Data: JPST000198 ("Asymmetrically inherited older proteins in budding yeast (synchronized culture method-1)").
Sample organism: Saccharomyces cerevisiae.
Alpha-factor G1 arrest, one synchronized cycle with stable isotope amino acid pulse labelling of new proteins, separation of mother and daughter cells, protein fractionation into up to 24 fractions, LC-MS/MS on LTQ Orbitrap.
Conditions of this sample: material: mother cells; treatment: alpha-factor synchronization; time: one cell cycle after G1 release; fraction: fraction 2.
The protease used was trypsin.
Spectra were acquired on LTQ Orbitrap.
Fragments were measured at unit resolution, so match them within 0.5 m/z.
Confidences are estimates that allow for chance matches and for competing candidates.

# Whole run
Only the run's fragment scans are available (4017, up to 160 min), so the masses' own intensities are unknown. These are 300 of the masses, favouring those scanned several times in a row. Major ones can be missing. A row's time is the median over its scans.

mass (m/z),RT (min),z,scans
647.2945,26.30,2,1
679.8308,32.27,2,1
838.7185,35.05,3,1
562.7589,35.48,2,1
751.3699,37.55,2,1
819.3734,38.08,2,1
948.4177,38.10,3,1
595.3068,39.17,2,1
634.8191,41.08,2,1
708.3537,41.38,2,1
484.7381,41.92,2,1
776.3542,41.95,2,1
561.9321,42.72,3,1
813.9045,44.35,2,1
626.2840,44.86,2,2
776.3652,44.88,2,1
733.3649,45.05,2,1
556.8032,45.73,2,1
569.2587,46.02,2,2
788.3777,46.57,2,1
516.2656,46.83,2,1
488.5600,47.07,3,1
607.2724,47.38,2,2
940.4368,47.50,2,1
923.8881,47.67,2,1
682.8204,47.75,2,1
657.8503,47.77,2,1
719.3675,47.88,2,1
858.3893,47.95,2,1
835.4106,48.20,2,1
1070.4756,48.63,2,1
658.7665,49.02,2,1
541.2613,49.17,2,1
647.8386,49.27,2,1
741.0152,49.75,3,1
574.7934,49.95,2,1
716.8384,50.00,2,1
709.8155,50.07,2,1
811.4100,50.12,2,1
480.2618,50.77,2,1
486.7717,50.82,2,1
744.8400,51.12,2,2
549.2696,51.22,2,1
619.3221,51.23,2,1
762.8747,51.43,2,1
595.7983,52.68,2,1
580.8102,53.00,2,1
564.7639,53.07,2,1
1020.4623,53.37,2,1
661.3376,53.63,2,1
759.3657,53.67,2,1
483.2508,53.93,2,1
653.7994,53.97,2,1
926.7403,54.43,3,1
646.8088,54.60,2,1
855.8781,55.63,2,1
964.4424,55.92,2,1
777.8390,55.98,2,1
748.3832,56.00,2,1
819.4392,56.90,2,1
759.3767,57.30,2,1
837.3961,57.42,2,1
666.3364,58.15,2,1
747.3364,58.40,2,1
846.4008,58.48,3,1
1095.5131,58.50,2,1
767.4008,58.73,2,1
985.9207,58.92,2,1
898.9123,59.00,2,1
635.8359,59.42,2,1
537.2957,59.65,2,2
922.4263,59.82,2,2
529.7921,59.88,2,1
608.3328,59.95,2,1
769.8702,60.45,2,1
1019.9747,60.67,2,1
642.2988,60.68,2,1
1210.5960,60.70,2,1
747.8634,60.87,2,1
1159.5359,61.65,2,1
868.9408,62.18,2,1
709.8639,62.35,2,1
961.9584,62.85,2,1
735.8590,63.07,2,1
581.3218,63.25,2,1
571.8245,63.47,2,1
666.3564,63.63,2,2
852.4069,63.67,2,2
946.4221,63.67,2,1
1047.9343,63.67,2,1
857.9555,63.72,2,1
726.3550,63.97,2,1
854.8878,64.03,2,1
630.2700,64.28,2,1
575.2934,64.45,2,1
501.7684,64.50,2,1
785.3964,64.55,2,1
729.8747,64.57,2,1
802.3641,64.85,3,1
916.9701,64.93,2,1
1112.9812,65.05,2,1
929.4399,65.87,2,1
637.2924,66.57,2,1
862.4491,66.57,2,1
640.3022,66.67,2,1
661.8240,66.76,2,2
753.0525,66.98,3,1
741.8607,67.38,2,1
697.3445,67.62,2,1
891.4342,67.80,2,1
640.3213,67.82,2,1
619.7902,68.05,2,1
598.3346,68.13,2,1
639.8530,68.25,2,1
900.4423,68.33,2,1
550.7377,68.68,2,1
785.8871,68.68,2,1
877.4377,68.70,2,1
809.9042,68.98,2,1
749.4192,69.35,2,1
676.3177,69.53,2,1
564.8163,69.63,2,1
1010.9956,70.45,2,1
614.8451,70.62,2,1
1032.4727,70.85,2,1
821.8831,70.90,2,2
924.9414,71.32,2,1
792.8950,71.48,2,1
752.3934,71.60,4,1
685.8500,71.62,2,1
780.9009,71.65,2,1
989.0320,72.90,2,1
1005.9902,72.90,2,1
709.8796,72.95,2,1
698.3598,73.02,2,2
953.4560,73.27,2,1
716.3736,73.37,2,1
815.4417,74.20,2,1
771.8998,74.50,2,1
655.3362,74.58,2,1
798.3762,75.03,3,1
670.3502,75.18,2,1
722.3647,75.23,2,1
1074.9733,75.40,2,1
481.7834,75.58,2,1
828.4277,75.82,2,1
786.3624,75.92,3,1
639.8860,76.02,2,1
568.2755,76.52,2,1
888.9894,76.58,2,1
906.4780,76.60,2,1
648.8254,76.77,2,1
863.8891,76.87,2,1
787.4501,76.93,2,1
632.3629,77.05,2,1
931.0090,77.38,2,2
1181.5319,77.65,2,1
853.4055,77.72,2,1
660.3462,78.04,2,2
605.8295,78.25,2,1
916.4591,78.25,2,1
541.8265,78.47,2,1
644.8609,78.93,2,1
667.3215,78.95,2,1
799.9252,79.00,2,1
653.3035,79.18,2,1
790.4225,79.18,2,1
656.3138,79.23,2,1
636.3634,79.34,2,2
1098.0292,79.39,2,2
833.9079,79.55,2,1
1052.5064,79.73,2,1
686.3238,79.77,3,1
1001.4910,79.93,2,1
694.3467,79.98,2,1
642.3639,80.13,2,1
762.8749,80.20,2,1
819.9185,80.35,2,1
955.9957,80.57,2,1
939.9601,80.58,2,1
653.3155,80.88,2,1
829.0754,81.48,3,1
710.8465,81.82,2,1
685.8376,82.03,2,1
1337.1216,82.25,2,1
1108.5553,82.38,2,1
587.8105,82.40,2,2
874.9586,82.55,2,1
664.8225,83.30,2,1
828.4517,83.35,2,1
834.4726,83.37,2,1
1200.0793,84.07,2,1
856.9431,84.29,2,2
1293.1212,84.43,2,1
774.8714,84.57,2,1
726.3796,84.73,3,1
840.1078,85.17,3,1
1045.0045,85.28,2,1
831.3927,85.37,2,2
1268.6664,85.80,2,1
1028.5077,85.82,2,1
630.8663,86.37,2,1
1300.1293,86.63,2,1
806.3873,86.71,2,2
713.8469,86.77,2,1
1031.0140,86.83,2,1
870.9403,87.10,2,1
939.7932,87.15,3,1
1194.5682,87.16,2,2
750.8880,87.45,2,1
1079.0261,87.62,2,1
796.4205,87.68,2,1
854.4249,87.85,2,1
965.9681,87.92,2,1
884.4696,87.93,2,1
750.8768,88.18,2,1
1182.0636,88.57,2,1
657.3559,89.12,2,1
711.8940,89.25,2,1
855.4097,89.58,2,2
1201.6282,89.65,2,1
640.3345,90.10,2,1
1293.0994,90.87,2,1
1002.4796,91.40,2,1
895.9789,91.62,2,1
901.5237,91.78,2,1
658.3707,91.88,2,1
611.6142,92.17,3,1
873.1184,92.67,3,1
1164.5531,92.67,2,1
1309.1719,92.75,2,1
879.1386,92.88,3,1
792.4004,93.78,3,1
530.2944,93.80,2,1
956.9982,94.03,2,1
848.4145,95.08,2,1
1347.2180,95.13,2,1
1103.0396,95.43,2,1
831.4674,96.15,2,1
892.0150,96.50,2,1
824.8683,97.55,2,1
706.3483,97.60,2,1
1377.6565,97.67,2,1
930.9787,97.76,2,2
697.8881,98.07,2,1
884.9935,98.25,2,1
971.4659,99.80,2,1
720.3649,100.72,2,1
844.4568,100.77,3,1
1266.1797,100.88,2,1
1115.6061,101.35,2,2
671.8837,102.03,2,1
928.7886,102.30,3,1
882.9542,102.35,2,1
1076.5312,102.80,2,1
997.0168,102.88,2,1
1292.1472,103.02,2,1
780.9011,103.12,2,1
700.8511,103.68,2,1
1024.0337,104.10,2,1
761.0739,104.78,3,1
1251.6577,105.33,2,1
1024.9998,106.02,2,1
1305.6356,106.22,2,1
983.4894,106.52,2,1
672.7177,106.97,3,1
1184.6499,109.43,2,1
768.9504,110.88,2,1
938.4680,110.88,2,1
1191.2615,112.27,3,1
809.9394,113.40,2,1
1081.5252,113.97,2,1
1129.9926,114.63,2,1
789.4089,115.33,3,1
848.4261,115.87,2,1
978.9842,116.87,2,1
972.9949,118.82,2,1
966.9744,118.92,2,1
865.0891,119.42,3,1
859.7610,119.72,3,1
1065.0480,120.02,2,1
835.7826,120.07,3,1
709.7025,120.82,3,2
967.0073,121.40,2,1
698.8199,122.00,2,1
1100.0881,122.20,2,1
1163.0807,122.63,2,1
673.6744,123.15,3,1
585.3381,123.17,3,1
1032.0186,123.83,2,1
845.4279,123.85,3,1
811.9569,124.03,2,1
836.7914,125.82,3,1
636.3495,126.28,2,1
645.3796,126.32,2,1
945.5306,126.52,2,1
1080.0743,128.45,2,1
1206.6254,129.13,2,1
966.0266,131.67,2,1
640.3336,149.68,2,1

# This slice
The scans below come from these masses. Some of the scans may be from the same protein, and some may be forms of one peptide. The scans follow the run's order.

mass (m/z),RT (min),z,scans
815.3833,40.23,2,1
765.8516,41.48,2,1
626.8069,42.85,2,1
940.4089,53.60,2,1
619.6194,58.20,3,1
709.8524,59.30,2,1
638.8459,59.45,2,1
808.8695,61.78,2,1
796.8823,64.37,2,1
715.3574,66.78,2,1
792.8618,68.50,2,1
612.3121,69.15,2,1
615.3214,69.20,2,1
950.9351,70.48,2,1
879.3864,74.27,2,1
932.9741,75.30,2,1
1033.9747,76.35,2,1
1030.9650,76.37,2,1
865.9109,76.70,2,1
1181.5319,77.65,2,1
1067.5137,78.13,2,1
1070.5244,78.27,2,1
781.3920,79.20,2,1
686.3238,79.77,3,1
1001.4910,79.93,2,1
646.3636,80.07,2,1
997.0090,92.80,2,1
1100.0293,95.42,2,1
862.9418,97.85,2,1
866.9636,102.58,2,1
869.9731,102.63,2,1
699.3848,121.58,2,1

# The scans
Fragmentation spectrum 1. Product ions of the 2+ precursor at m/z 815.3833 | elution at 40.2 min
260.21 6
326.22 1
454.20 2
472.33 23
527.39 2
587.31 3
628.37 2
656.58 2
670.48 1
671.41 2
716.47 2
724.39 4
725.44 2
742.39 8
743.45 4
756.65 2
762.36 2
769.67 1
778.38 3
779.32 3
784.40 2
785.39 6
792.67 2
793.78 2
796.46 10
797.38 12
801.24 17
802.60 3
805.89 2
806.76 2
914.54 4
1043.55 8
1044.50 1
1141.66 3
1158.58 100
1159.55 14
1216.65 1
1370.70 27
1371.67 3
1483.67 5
Peptide: RQEIEEEEDPDLK - 0.99
Protein: Vacuolar protein sorting-associated protein 27 (VPS27, P40343)
Marked peaks: 260.21 (y2), 454.20 (y4-H2O), 472.33 (y4), 527.39 (b4), 587.31 (y5), 656.58 (b5), 742.39 (b12^2), 785.39 (b6), 914.54 (b7), 1043.55 (b8), 1044.50 (b8 M+1), 1158.58 (b9), 1159.55 (b9 M+1), 1370.70 (b11), 1371.67 (b11 M+1), 1483.67 (b12)

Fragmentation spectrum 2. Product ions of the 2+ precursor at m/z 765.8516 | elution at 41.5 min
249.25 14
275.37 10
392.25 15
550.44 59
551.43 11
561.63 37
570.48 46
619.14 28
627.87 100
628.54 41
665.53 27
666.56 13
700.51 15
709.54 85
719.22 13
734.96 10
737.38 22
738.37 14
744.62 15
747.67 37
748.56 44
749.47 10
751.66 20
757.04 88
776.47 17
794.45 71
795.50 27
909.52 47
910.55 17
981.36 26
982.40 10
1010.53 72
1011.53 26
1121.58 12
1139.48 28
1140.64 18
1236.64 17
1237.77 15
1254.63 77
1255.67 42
Peptide: LYDETDEDFQKK - 0.99
Protein: Protein-lysine N-methyltransferase EFM5 (EFM5, P53200)
Marked peaks: 249.25 (a2), 275.37 (y2), 392.25 (b3), 550.44 (y4), 551.43 (y4 M+1), 570.48 (y9^2), 627.87 (y10^2), 665.53 (y5), 666.56 (y5 M+1), 700.51 (y11-H2O^2), 709.54 (y11^2), 737.38 (b6), 738.37 (b6 M+1), 757.04 (precursor-H2O^2), 776.47 (y6-H2O), 794.45 (y6), 795.50 (y6 M+1), 909.52 (y7), 910.55 (y7 M+1), 981.36 (b8), 982.40 (b8 M+1), 1010.53 (y8), 1011.53 (y8 M+1), 1121.58 (y9-H2O), 1139.48 (y9), 1140.64 (y9 M+1), 1236.64 (y10-H2O), 1237.77 (y10-H2O M+1), 1254.63 (y10), 1255.67 (y10 M+1)

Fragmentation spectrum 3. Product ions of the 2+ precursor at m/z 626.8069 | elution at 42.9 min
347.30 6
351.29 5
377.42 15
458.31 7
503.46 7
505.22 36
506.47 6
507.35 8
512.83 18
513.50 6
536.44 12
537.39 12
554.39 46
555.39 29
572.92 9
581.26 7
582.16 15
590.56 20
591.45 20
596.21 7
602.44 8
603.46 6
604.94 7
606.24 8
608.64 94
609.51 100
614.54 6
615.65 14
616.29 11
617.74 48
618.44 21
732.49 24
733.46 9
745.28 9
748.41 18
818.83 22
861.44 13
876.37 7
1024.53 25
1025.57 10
Peptide: IDYEVQGATEK - 0.99
Protein: Diphthine methyltransferase (RRT2, P38332)
Marked peaks: 505.22 (y5), 512.83 (y9^2), 616.29 (y6-NH3), 617.74 (precursor-H2O^2), 732.49 (y7), 733.46 (y7 M+1), 748.41 (b6), 861.44 (y8), 876.37 (b8), 1024.53 (y9), 1025.57 (y9 M+1)

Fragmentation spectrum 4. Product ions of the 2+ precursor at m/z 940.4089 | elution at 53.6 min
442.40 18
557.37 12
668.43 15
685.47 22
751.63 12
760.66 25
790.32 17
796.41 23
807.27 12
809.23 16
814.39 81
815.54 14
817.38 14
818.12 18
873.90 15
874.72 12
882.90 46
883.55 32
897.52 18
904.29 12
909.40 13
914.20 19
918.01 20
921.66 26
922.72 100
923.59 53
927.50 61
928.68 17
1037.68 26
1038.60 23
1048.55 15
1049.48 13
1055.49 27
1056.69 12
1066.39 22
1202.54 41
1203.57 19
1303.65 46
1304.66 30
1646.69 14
Peptide: DMNSETFQIEQDHASK - 0.99
Protein: Protein kinase C-like 1 (PKC1, P24583)
Marked peaks: 442.40 (y4), 557.37 (y5), 668.43 (y6-NH3), 685.47 (y6), 760.66 (y13^2), 796.41 (y7-H2O), 807.27 (b7-H2O), 814.39 (y7), 815.54 (y7 M+1), 817.38 (y14^2), 882.90 (y15^2), 909.40 (y8-H2O), 927.50 (y8), 928.68 (y8 M+1), 1048.55 (b9-H2O), 1055.49 (y9), 1056.69 (y9 M+1), 1066.39 (b9), 1202.54 (y10), 1203.57 (y10 M+1), 1303.65 (y11), 1304.66 (y11 M+1), 1646.69 (b14)

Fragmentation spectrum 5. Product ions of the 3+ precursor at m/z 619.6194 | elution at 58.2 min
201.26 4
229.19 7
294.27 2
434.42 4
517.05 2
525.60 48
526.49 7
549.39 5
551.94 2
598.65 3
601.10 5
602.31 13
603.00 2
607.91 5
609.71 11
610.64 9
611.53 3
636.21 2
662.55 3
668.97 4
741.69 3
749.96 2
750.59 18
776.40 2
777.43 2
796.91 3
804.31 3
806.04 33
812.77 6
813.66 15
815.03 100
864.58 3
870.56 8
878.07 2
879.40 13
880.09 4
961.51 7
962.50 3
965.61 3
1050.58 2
Peptide: VEEYDLHTSDIDMQR(+6) - 0.85 or none of these - 0.15
Protein: Kelch repeat-containing protein 1 (KEL1, P38853)
Marked peaks: 201.26 (a2), 229.19 (b2), 602.31 (y10-H2O^2), 636.21 (b5), 668.97 (y11^2), 750.59 (y12^2), 806.04 (y13-H2O^2), 815.03 (y13^2), 879.40 (y14^2)

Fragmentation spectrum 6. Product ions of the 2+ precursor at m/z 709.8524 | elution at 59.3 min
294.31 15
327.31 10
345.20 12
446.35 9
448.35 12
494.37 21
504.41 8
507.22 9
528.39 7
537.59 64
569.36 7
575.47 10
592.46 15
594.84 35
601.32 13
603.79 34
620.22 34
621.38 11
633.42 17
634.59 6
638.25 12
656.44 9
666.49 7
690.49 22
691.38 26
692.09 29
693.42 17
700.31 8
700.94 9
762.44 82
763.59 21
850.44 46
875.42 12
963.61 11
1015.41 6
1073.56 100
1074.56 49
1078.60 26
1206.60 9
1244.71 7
Peptide: LVQDLC(cam)DETGIR - 0.99
Protein: DNA-binding protein RAP1 (RAP1, P11938)
Marked peaks: 327.31 (y3-H2O), 345.20 (y3), 446.35 (y4), 569.36 (b5), 575.47 (y5), 594.84 (y10-H2O^2), 603.79 (y10^2), 690.49 (y6), 700.94 (precursor-H2O^2), 850.44 (y7), 963.61 (y8), 1078.60 (y9), 1206.60 (y10), 1244.71 (b11)

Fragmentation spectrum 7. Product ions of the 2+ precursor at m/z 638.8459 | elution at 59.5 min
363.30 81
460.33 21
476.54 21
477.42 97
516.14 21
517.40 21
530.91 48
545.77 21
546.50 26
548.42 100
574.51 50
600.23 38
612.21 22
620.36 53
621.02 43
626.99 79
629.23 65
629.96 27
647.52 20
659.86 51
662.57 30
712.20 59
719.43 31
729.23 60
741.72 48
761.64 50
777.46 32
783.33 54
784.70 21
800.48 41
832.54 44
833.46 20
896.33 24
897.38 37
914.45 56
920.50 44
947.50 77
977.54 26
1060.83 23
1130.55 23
Peptide: TDIDANVANPLK(+6) - 0.99
Protein: Vacuolar transporter chaperone complex subunit 2 (VTC2, P43585)
Marked peaks: 363.30 (y3), 460.33 (y4-NH3), 477.42 (y4), 516.14 (b5), 530.91 (y10^2), 548.42 (y5), 612.21 (b6-H2O), 629.96 (precursor-H2O^2), 647.52 (y6), 729.23 (b7), 761.64 (y7), 800.48 (b8), 832.54 (y8), 833.46 (y8 M+1), 896.33 (b9-H2O), 914.45 (b9), 947.50 (y9), 1060.83 (y10)

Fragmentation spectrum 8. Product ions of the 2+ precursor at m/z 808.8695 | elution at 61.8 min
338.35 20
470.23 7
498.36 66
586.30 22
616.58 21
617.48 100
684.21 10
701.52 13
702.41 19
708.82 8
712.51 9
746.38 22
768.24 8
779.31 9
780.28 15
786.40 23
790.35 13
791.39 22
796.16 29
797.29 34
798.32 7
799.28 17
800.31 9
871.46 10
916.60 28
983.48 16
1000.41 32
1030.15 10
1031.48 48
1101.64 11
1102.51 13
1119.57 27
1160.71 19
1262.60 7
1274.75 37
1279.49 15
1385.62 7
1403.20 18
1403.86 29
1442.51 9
Peptide: NVENEDIGELC(cam)YR(+6) - 0.99
Protein: Protein HGH1 (HGH1, P48362)
Marked peaks: 586.30 (b5), 617.48 (y4), 701.52 (b6), 702.41 (y11^2), 746.38 (y5), 786.40 (y6-NH3 or a7), 871.46 (b8), 916.60 (y7), 983.48 (b9-NH3), 1000.41 (b9), 1031.48 (y8), 1160.71 (y9), 1274.75 (y10), 1385.62 (y11-H2O), 1403.86 (y11)

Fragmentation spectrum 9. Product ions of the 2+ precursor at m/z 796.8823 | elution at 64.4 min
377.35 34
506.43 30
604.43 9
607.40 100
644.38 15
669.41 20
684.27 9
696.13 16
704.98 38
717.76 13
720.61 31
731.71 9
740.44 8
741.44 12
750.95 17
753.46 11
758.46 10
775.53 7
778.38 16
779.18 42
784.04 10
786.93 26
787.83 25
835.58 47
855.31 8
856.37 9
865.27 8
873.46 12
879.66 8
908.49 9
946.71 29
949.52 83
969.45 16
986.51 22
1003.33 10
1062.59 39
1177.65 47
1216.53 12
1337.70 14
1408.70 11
Peptide: LAAC(cam)DLNDITETTR - 0.99
Protein: Leucine carboxyl methyltransferase 1 (PPM1, Q04081)
Marked peaks: 377.35 (y3), 506.43 (y4), 607.40 (y5), 644.38 (b6), 669.41 (y11^2), 696.13 (y12-H2O^2), 704.98 (y12^2), 720.61 (y6), 741.44 (b7-NH3), 758.46 (b7), 835.58 (y7), 855.31 (b8-H2O), 856.37 (b8-NH3), 873.46 (b8), 949.52 (y8), 969.45 (b9-NH3), 986.51 (b9), 1062.59 (y9), 1177.65 (y10), 1216.53 (b11), 1337.70 (y11), 1408.70 (y12)

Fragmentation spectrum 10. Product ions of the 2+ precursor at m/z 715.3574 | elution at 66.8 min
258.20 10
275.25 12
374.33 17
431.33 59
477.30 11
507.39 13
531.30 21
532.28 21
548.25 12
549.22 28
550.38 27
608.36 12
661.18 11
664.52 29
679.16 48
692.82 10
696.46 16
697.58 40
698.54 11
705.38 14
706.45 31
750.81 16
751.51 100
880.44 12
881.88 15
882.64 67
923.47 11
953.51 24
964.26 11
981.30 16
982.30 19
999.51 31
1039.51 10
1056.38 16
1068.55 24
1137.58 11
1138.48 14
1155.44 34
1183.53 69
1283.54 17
Peptide: VFDDAMSNLGVQK(+6) - 0.99
Protein: Thiosulfate sulfurtransferase TUM1 (TUM1, Q08686)
Marked peaks: 477.30 (b4), 548.25 (b5), 661.18 (b6-H2O), 664.52 (y6), 679.16 (b6), 706.45 (precursor-H2O^2), 751.51 (y7), 880.44 (b8), 882.64 (y8), 953.51 (y9), 1068.55 (y10), 1183.53 (y11)

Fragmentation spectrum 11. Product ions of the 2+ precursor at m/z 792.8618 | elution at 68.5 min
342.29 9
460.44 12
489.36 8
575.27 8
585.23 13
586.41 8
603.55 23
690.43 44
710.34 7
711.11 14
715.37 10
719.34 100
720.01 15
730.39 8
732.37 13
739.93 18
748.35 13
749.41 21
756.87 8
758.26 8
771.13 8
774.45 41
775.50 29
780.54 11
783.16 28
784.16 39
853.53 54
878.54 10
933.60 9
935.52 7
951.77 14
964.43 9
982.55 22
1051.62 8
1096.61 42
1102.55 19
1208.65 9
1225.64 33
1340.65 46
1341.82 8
Peptide: FPDENEYSSYLSK(+6) - 0.99
Protein: A-factor-processing enzyme (STE23, Q06010)
Marked peaks: 342.29 (b3-H2O), 489.36 (b4), 575.27 (a5), 585.23 (b5-H2O), 603.55 (y5), 690.43 (y6), 710.34 (y12-H2O^2), 715.37 (b6-NH3), 719.34 (y12^2), 732.37 (b6), 784.16 (precursor-H2O^2), 853.53 (y7), 964.43 (b8-H2O), 982.55 (y8), 1096.61 (y9), 1208.65 (y10-NH3), 1225.64 (y10), 1340.65 (y11), 1341.82 (y11 M+1)

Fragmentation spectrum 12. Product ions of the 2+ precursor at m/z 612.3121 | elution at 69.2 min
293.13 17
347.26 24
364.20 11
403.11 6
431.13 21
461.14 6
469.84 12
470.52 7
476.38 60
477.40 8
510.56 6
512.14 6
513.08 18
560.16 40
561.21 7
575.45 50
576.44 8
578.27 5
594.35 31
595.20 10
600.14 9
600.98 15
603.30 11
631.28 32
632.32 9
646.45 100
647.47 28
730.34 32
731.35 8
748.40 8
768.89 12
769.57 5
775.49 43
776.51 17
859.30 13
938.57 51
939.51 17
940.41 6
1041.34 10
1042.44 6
Peptide: EGVYEAVESLK - 0.99
Protein: Isocitrate dehydrogenase [NAD] subunit 1, mitochondrial (IDH1, P28834)
Marked peaks: 347.26 (y3), 431.13 (b4-H2O), 469.84 (y8^2), 476.38 (y4), 477.40 (y4 M+1), 510.56 (y9-H2O^2), 575.45 (y5), 576.44 (y5 M+1), 578.27 (b5), 603.30 (precursor-H2O^2), 631.28 (b6-H2O), 632.32 (b6-H2O M+1), 646.45 (y6), 647.47 (y6 M+1), 730.34 (b7-H2O), 731.35 (b7-H2O M+1), 748.40 (b7), 775.49 (y7), 776.51 (y7 M+1), 938.57 (y8), 939.51 (y8 M+1)

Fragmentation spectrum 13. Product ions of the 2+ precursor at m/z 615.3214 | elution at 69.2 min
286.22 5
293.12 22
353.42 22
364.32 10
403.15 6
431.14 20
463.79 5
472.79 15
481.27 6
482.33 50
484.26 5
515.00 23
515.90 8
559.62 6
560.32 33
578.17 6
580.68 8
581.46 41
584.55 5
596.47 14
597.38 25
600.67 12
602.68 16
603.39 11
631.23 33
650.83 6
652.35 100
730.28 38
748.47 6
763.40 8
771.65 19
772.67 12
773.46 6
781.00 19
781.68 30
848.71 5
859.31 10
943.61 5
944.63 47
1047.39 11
Compared with scan 12, this peptide measures about 6.02 Da heavier. Shared peaks include scan 12's b5 and b7. Moved by the same mass: scan 12's y3 to 353.42, y4 to 482.33, y5 to 581.46, y6 to 652.35, y7 to 781.68.
Peptide: EGVYEAVESLK(+6) - 0.99
Protein: Isocitrate dehydrogenase [NAD] subunit 1, mitochondrial (IDH1, P28834)
Marked peaks: 286.22 (b3), 353.42 (y3), 431.14 (b4-H2O), 472.79 (y8^2), 482.33 (y4), 560.32 (b5-H2O), 578.17 (b5), 581.46 (y5), 631.23 (b6-H2O), 652.35 (y6), 748.47 (b7), 763.40 (y7-H2O), 781.68 (y7), 859.31 (b8-H2O), 944.63 (y8)

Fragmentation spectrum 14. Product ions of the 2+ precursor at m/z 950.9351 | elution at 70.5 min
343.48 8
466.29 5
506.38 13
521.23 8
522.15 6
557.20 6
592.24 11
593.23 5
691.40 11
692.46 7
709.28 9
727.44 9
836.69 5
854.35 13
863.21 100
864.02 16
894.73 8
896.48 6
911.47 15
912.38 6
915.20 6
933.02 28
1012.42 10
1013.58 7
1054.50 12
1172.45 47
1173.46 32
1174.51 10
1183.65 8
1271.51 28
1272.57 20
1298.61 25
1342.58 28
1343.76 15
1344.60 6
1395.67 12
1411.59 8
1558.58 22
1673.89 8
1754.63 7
Peptide: VQDFLDEC(cam)TTGEYPVK - 0.99
Protein: Calcium/calmodulin-dependent protein kinase I (CMK1, P27466)
Marked peaks: 343.48 (y3), 506.38 (y4), 592.24 (y10^2), 894.73 (y8), 1054.50 (y9), 1183.65 (y10), 1298.61 (y11), 1395.67 (b12), 1411.59 (y12), 1558.58 (b13 or y13), 1673.89 (y14), 1754.63 (b15)

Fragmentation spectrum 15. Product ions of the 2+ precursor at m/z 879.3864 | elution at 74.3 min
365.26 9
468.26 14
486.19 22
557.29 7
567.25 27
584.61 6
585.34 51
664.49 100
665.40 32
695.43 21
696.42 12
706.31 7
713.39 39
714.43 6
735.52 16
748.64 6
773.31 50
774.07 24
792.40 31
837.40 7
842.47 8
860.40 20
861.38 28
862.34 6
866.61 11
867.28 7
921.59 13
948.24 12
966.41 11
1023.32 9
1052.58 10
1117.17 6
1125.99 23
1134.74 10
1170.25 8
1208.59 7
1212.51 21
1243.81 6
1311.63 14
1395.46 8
Peptide: DMTVVC(cam)MEGPQFSTR - 0.99
Protein: S-methyl-5'-thioadenosine phosphorylase (MEU1, Q07938)
Marked peaks: 706.31 (b6), 735.52 (y6), 792.40 (y7), 837.40 (b7), 921.59 (y8), 966.41 (b8), 1023.32 (b9), 1052.58 (y9), 1212.51 (y10), 1311.63 (y11), 1395.46 (b12)

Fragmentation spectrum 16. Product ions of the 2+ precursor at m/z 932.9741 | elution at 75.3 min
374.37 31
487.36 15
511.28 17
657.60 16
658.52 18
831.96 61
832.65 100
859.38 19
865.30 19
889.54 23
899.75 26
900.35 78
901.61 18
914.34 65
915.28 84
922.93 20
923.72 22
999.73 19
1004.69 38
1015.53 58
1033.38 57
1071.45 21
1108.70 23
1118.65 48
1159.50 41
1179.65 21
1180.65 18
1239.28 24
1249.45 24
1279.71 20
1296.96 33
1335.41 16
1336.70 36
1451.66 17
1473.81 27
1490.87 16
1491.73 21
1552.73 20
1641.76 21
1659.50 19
Peptide: QAITDSMNGDPELINIK(+6) - 0.90
Protein: Mannosyltransferase KTR6 (KTR6, P54070)
Marked peaks: 511.28 (b5-H2O), 832.65 (y7), 900.35 (b9-H2O), 1004.69 (y9), 1015.53 (b10-H2O), 1033.38 (b10), 1118.65 (y10), 1249.45 (y11), 1336.70 (y12), 1451.66 (y13), 1552.73 (y14)

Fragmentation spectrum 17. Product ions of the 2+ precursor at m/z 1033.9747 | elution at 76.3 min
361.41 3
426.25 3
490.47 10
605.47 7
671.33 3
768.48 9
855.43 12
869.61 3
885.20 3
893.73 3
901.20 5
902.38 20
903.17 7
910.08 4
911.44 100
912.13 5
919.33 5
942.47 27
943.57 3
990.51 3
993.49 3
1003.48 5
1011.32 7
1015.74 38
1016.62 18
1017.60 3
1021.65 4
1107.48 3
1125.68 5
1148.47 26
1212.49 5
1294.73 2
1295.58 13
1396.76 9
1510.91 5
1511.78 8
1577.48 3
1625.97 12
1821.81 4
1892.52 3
Peptide: MNPVNDTFLSSSYDESVR(+6) - 0.90
Protein: COMPASS component SWD2 (SWD2, P36104)
Marked peaks: 671.33 (b6), 902.38 (b8-NH3), 911.44 (y16^2), 919.33 (b8), 1148.47 (y10), 1295.58 (y11), 1396.76 (y12), 1511.78 (y13), 1821.81 (y16)

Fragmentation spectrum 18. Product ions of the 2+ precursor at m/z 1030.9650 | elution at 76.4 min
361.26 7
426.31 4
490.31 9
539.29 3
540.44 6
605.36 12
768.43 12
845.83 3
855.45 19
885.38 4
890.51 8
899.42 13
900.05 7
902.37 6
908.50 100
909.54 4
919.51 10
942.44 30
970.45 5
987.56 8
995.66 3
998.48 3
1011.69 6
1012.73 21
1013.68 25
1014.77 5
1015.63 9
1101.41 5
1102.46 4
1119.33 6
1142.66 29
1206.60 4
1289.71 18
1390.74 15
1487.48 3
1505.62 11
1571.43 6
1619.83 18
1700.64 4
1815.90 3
Compared with scan 17, this peptide measures about 6.02 Da lighter. Recurring here: that scan's b8. Moved by the same mass: that scan's y10 to 1142.66, y11 to 1289.71, y12 to 1390.74, y13 to 1505.62, y16 to 1815.90.
Peptide: MNPVNDTFLSSSYDESVR - 0.99
Protein: COMPASS component SWD2 (SWD2, P36104)
Marked peaks: 361.26 (y3), 490.31 (y4), 539.29 (b5-NH3), 605.36 (y5), 768.43 (y6), 855.45 (y7), 899.42 (y16-H2O^2), 902.37 (b8-NH3), 908.50 (y16^2), 919.51 (b8), 942.44 (y8), 1015.63 (b9-NH3), 1142.66 (y10), 1206.60 (b11), 1289.71 (y11), 1390.74 (y12), 1505.62 (y13), 1619.83 (y14), 1700.64 (b15), 1815.90 (y16)

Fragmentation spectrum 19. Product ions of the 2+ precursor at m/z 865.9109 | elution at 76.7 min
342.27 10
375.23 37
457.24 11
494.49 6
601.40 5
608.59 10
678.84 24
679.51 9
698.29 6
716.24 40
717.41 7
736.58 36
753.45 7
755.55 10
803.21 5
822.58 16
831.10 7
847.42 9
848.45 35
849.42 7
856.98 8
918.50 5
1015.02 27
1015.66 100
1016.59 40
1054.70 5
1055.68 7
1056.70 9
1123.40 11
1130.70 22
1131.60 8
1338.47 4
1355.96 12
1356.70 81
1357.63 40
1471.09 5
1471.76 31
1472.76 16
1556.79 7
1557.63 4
Peptide: C(cam)VDPEDPYFNTLVR(+6) - 0.99
Protein: Exosome complex exonuclease DIS3 (DIS3, Q08162)
Marked peaks: 375.23 (b3), 494.49 (y4), 601.40 (b5), 608.59 (y5), 678.84 (y11^2), 698.29 (b6-H2O), 716.24 (b6), 717.41 (b6 M+1), 736.58 (y12^2), 755.55 (y6), 856.98 (precursor-H2O^2), 918.50 (y7), 1015.66 (y8), 1016.59 (y8 M+1), 1123.40 (b9), 1130.70 (y9), 1131.60 (y9 M+1), 1338.47 (b11), 1356.70 (y11), 1357.63 (y11 M+1), 1471.76 (y12), 1472.76 (y12 M+1)

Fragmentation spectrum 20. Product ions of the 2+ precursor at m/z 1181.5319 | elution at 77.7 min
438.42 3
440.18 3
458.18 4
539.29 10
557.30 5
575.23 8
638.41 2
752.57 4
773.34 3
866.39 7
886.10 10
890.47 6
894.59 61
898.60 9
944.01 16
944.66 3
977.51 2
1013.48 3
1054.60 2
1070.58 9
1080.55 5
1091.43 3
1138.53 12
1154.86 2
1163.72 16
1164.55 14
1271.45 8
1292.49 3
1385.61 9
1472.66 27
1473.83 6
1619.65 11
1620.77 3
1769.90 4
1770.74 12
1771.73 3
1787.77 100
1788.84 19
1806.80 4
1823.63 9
Peptide: SDSADVPAFSNSNGFNNVTFGSK - 0.99
Protein: Nucleoporin NUP53 (NUP53, Q03790)
Marked peaks: 438.42 (y4), 458.18 (b5-H2O), 539.29 (y5), 557.30 (b6-H2O), 575.23 (b6), 638.41 (y6), 752.57 (y7), 866.39 (y8), 890.47 (b9), 894.59 (y17^2), 944.01 (y18^2), 977.51 (b10), 1013.48 (y9), 1070.58 (y10), 1080.55 (y21^2), 1091.43 (b11), 1271.45 (y12), 1292.49 (b13), 1385.61 (y13), 1472.66 (y14), 1473.83 (y14 M+1), 1619.65 (y15), 1620.77 (y15 M+1), 1769.90 (y17-H2O), 1770.74 (y17-NH3), 1771.73 (y17-NH3 M+1), 1787.77 (y17), 1788.84 (y17 M+1), 1806.80 (b18-NH3), 1823.63 (b18)

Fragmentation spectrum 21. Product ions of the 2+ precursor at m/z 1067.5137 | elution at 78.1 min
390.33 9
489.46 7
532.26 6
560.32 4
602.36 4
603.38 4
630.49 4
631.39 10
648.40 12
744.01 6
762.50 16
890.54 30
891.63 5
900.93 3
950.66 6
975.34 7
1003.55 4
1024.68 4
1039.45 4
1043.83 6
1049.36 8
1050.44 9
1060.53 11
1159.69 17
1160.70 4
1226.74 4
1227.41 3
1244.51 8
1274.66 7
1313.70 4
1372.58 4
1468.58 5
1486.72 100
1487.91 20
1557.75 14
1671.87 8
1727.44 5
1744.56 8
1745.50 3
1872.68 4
Peptide: YAVENAPDDVGIQC(cam)LVQSR - 0.99
Protein: 2-isopropylmalate synthase 2, mitochondrial (LEU9, Q12166)
Marked peaks: 390.33 (y3), 489.46 (y4), 560.32 (b5-NH3), 602.36 (y5), 630.49 (b6-H2O), 631.39 (b6-NH3), 648.40 (b6), 744.01 (y13^2), 762.50 (y6), 890.54 (y7), 891.63 (y7 M+1), 900.93 (y16^2), 950.66 (y17^2), 975.34 (b9), 1003.55 (y8), 1060.53 (y9), 1159.69 (y10), 1160.70 (y10 M+1), 1226.74 (b12-H2O), 1227.41 (b12-NH3), 1244.51 (b12), 1274.66 (y11), 1372.58 (b13), 1468.58 (y13-H2O), 1486.72 (y13), 1487.91 (y13 M+1), 1557.75 (y14), 1671.87 (y15), 1744.56 (b16), 1745.50 (b16 M+1), 1872.68 (b17)

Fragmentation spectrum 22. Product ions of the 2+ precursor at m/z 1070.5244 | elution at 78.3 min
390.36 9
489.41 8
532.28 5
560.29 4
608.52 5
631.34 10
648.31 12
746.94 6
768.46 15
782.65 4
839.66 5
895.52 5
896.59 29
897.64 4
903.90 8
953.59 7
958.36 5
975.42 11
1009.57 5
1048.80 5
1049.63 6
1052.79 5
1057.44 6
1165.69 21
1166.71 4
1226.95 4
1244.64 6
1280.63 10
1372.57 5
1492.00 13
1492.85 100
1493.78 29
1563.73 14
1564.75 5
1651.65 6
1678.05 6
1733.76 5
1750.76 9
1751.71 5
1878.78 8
Relative to scan 21, this peptide measures about 6.02 Da heavier. Recurring here: that scan's b6, b9, b12 and b13. Shifted by that mass: scan 21's y5 to 608.52, y6 to 768.46, y7 to 896.59, y8 to 1009.57, y10 to 1165.69.
Peptide: YAVENAPDDVGIQC(cam)LVQSR(+6) - 0.99
Protein: 2-isopropylmalate synthase 2, mitochondrial (LEU9, Q12166)
Marked peaks: 560.29 (b5-NH3), 608.52 (y5), 631.34 (b6-NH3), 648.31 (b6), 746.94 (y13^2), 768.46 (y6), 782.65 (y14^2), 839.66 (y15^2), 896.59 (y7), 897.64 (y7 M+1), 903.90 (y16^2), 953.59 (y17^2), 958.36 (b9-NH3), 975.42 (b9), 1009.57 (y8), 1049.63 (y9-NH3), 1057.44 (b10-NH3), 1165.69 (y10), 1166.71 (y10 M+1), 1244.64 (b12), 1280.63 (y11), 1372.57 (b13), 1492.85 (y13), 1493.78 (y13 M+1), 1563.73 (y14), 1564.75 (y14 M+1), 1678.05 (y15)

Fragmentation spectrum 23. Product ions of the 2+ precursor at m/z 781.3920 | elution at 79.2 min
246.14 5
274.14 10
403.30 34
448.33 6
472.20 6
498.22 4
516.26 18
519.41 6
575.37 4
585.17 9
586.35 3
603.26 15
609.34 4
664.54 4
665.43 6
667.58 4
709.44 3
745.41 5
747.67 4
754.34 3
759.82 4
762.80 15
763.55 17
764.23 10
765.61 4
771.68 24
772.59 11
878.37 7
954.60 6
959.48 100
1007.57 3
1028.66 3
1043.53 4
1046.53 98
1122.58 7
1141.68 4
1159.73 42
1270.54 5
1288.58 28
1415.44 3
Peptide: C(cam)LELSPDEVASLTK - 0.99
Protein: Alpha-1,2-mannosyltransferase MNN2 (MNN2, P38069)
Marked peaks: 246.14 (a2), 274.14 (b2), 403.30 (b3), 448.33 (y4), 498.22 (b4-H2O), 516.26 (b4), 519.41 (y5), 575.37 (a5), 585.17 (b5-H2O), 586.35 (b5-H2O M+1), 603.26 (b5), 959.48 (y9), 1028.66 (y10-H2O), 1043.53 (b9), 1046.53 (y10), 1141.68 (y11-H2O), 1159.73 (y11), 1288.58 (y12)

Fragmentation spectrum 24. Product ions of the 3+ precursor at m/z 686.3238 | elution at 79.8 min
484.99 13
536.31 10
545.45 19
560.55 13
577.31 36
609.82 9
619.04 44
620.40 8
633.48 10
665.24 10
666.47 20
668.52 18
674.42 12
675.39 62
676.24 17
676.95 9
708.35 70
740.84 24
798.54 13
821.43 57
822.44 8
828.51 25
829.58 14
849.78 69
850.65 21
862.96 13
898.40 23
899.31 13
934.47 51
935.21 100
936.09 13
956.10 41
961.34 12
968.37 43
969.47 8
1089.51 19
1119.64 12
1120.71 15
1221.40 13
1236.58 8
Peptide: KVADLSDC(cam)SLFIMDEADK - 0.99
Protein: ATP-dependent RNA helicase DHH1 (DHH1, P39517)
Marked peaks: 484.99 (y8^2), 536.31 (b10-H2O^2), 545.45 (b10^2), 577.31 (y5), 609.82 (b11-H2O^2), 619.04 (b11^2), 665.24 (y11^2), 666.47 (b12-H2O^2), 675.39 (b12^2), 708.35 (y6), 740.84 (b13^2), 798.54 (b14^2), 821.43 (y7), 862.96 (b15^2), 898.40 (b16^2), 956.10 (b17^2), 968.37 (y8), 969.47 (y8 M+1), 1089.51 (b10), 1236.58 (b11)

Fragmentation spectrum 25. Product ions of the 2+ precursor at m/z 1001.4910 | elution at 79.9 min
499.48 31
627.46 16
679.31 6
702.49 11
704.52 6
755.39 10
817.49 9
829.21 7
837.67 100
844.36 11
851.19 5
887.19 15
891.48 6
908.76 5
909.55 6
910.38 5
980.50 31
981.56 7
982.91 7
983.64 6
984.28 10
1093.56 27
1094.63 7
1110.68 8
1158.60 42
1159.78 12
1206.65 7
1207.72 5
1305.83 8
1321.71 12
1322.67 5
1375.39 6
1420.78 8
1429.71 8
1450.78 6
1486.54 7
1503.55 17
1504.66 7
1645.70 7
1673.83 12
Peptide: NDVPFGFDQNLQGAPINR - 0.90
Protein: SED5-binding protein 2 (SFB2, P53953)
Marked peaks: 499.48 (y4), 627.46 (y6), 755.39 (y7), 837.67 (y15^2), 887.19 (y16^2), 1093.56 (y10-NH3), 1094.63 (y10-NH3 M+1), 1110.68 (y10), 1429.71 (y13), 1486.54 (b14-NH3), 1503.55 (b14), 1504.66 (b14 M+1), 1673.83 (y15)

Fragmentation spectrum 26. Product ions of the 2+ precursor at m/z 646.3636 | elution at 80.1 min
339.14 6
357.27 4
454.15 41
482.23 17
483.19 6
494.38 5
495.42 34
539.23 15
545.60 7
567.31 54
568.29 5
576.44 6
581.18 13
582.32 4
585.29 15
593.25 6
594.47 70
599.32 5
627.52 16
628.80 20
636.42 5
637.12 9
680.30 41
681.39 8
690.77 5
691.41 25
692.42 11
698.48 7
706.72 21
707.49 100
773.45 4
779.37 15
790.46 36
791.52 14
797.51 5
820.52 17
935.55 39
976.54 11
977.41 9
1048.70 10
Peptide: ENIDIIVNDLK(+6) - 0.99
Protein: Protein SLY1 (SLY1, P22213)
Marked peaks: 339.14 (b3-H2O), 357.27 (b3), 454.15 (b4-H2O), 495.42 (y4), 567.31 (b5-H2O), 576.44 (y5-H2O), 585.29 (b5), 594.47 (y5), 698.48 (b6), 707.49 (y6), 797.51 (b7), 820.52 (y7), 935.55 (y8), 1048.70 (y9)

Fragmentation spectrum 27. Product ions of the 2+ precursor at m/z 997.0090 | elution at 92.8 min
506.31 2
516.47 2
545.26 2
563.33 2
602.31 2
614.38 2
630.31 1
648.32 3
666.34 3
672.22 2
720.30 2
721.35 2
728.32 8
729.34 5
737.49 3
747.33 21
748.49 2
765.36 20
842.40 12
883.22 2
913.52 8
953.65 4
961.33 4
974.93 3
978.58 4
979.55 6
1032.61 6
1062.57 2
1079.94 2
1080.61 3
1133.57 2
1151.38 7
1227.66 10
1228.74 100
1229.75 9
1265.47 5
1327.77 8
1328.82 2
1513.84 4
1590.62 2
Peptide: GSDGYWVPVLANPDIVER(+6) - 0.60 or none of these - 0.40
Protein: Chitin synthase 3 (CHS3, P29465), if the peptide is right
Marked peaks: 648.32 (b6-H2O), 666.34 (b6), 737.49 (a7), 747.33 (b7-H2O), 748.49 (b7-H2O M+1), 765.36 (b7), 961.33 (b9), 1032.61 (y9), 1228.74 (y11), 1229.75 (y11 M+1), 1327.77 (y12), 1328.82 (y12 M+1), 1513.84 (y13)

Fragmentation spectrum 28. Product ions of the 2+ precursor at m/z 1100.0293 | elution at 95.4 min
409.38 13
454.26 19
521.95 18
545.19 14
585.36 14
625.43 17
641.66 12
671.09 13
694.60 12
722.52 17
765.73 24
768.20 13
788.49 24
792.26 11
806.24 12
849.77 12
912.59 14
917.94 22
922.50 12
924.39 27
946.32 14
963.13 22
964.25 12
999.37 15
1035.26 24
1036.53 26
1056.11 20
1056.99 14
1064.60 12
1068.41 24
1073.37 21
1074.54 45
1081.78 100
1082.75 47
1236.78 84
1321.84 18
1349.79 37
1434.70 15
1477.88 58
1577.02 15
Peptide: C(cam)FDEAVQIQPVFNELYAR - 0.99
Protein: Glutathione synthetase GSH2 (GSH2, Q08220)
Marked peaks: 409.38 (y3), 722.52 (b6), 912.59 (y7), 946.32 (b8-NH3 or y16^2), 1074.54 (b9-NH3), 1236.78 (y10), 1349.79 (y11), 1434.70 (b12), 1477.88 (y12), 1577.02 (y13)

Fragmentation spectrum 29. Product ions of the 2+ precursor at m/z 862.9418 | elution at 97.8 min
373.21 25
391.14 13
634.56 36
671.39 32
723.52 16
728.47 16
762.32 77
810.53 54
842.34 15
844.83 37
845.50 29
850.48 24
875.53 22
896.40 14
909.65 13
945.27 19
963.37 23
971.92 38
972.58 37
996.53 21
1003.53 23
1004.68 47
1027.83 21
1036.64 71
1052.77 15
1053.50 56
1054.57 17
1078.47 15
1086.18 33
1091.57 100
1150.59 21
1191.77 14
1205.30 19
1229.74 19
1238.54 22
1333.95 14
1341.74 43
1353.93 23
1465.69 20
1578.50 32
Peptide: LEEDFSEIQNFIIK - 0.99
Protein: Vacuolar transporter chaperone complex subunit 2 (VTC2, P43585)
Marked peaks: 373.21 (y3), 634.56 (y5), 762.32 (y6), 850.48 (b7), 875.53 (y7), 945.27 (b8-H2O), 963.37 (b8), 1004.68 (y8), 1091.57 (y9), 1205.30 (b10), 1238.54 (y10), 1353.93 (y11), 1465.69 (b12)

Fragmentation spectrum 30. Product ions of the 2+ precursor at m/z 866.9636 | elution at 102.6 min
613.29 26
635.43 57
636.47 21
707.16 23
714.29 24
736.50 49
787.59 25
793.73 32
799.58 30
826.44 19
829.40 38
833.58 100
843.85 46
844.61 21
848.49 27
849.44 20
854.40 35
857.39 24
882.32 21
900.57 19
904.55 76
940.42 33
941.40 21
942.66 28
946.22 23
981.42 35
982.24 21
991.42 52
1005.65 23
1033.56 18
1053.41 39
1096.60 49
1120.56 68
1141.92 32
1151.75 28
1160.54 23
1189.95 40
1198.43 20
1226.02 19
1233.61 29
Peptide: AIEDAIESAPVVLFMK - 0.90
Protein: Monothiol glutaredoxin-5, mitochondrial (GRX5, Q02784)
Marked peaks: 613.29 (b6), 714.29 (a7), 736.50 (y6), 829.40 (b8), 833.58 (y7), 900.57 (b9), 904.55 (y8), 991.42 (y9), 1096.60 (b11), 1120.56 (y10), 1233.61 (y11)

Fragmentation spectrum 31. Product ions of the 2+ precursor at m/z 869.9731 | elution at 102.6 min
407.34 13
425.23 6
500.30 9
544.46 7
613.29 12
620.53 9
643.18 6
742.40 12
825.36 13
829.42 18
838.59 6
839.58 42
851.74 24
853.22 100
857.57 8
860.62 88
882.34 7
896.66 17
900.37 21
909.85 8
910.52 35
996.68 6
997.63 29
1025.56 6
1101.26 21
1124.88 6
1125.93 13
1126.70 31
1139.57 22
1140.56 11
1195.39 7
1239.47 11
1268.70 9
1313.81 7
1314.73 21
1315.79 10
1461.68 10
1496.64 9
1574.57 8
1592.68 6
Compared with scan 30, the neutral mass is about 6.02 Da heavier. Recurring here: that scan's b6, b8 and b9. Moved by the same mass: that scan's y7 to 839.58, y8 to 910.52, y9 to 997.63, y10 to 1126.70, y11 to 1239.47.
Peptide: AIEDAIESAPVVLFMK(+6) - 0.99
Protein: Monothiol glutaredoxin-5, mitochondrial (GRX5, Q02784)
Marked peaks: 500.30 (b5), 544.46 (y4), 613.29 (b6), 620.53 (y11^2), 643.18 (y5), 742.40 (b7 or y6), 829.42 (b8), 839.58 (y7), 860.62 (precursor-H2O^2), 882.34 (b9-H2O), 900.37 (b9), 910.52 (y8), 997.63 (y9), 1126.70 (y10), 1239.47 (y11)

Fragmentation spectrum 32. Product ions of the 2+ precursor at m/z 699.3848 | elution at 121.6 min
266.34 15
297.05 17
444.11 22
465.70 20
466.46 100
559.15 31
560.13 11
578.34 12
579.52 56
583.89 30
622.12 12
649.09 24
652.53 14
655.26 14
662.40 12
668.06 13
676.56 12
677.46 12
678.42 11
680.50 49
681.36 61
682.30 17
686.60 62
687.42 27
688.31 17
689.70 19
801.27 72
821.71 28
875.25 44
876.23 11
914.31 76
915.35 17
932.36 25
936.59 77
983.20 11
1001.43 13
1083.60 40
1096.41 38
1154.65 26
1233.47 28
Peptide: ENAFDEIISILK(+6) - 0.99
Protein: Regulatory protein SWI4 (SWI4, P25302)
Marked peaks: 266.34 (y2), 297.05 (b3-H2O), 444.11 (b4-H2O), 466.46 (y4), 559.15 (b5-H2O), 578.34 (y10^2), 579.52 (y5), 801.27 (b7-H2O), 821.71 (y7), 932.36 (b8), 936.59 (y8), 1001.43 (b9-H2O), 1083.60 (y9), 1154.65 (y10)

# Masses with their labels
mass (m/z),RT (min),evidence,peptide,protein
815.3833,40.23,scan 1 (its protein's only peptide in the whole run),RQEIEEEEDPDLK,VPS27 (rests on one peptide)
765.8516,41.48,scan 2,LYDETDEDFQKK,EFM5
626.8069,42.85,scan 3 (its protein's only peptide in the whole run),IDYEVQGATEK,RRT2 (rests on one peptide)
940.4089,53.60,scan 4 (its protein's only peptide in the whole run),DMNSETFQIEQDHASK,PKC1 (rests on one peptide)
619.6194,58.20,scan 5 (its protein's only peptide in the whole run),VEEYDLHTSDIDMQR(+6),KEL1 (rests on one peptide)
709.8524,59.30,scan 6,LVQDLC(cam)DETGIR,RAP1
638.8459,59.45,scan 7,TDIDANVANPLK(+6),VTC2
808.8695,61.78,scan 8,NVENEDIGELC(cam)YR(+6),HGH1
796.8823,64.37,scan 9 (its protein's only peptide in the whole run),LAAC(cam)DLNDITETTR,PPM1 (rests on one peptide)
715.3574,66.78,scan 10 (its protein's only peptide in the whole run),VFDDAMSNLGVQK(+6),TUM1 (rests on one peptide)
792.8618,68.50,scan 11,FPDENEYSSYLSK(+6),STE23
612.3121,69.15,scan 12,EGVYEAVESLK,IDH1
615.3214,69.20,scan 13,EGVYEAVESLK(+6),IDH1
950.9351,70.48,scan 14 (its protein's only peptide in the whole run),VQDFLDEC(cam)TTGEYPVK,CMK1 (rests on one peptide)
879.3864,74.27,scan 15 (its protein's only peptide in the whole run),DMTVVC(cam)MEGPQFSTR,MEU1 (rests on one peptide)
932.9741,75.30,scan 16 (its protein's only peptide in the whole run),QAITDSMNGDPELINIK(+6),KTR6 (rests on one peptide)
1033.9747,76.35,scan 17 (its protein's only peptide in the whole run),MNPVNDTFLSSSYDESVR(+6),SWD2 (rests on one peptide)
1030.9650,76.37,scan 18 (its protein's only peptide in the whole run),MNPVNDTFLSSSYDESVR,SWD2 (rests on one peptide)
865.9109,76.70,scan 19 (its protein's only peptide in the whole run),C(cam)VDPEDPYFNTLVR(+6),DIS3 (rests on one peptide)
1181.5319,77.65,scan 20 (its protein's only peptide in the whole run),SDSADVPAFSNSNGFNNVTFGSK,NUP53 (rests on one peptide)
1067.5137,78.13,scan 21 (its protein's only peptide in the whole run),YAVENAPDDVGIQC(cam)LVQSR,LEU9 (rests on one peptide)
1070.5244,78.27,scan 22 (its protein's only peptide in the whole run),YAVENAPDDVGIQC(cam)LVQSR(+6),LEU9 (rests on one peptide)
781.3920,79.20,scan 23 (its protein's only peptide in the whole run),C(cam)LELSPDEVASLTK,MNN2 (rests on one peptide)
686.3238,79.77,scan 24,KVADLSDC(cam)SLFIMDEADK,DHH1
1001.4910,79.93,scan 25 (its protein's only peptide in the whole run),NDVPFGFDQNLQGAPINR,SFB2 (rests on one peptide)
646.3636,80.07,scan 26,ENIDIIVNDLK(+6),SLY1
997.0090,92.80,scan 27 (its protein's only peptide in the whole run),GSDGYWVPVLANPDIVER(+6) (uncertain),"CHS3, if the peptide is right (rests on one peptide)"
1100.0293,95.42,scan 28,C(cam)FDEAVQIQPVFNELYAR,GSH2
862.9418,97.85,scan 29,LEEDFSEIQNFIIK,VTC2
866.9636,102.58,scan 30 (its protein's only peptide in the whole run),AIEDAIESAPVVLFMK,GRX5 (rests on one peptide)
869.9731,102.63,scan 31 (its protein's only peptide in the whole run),AIEDAIESAPVVLFMK(+6),GRX5 (rests on one peptide)
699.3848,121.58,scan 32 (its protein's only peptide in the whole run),ENAFDEIISILK(+6),SWI4 (rests on one peptide)

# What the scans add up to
- Scans 7 and 29: 2 peptides of Vacuolar transporter chaperone complex subunit 2 (VTC2, P43585). These scans cover residues 380-393 and 448-459 of its 828 residues.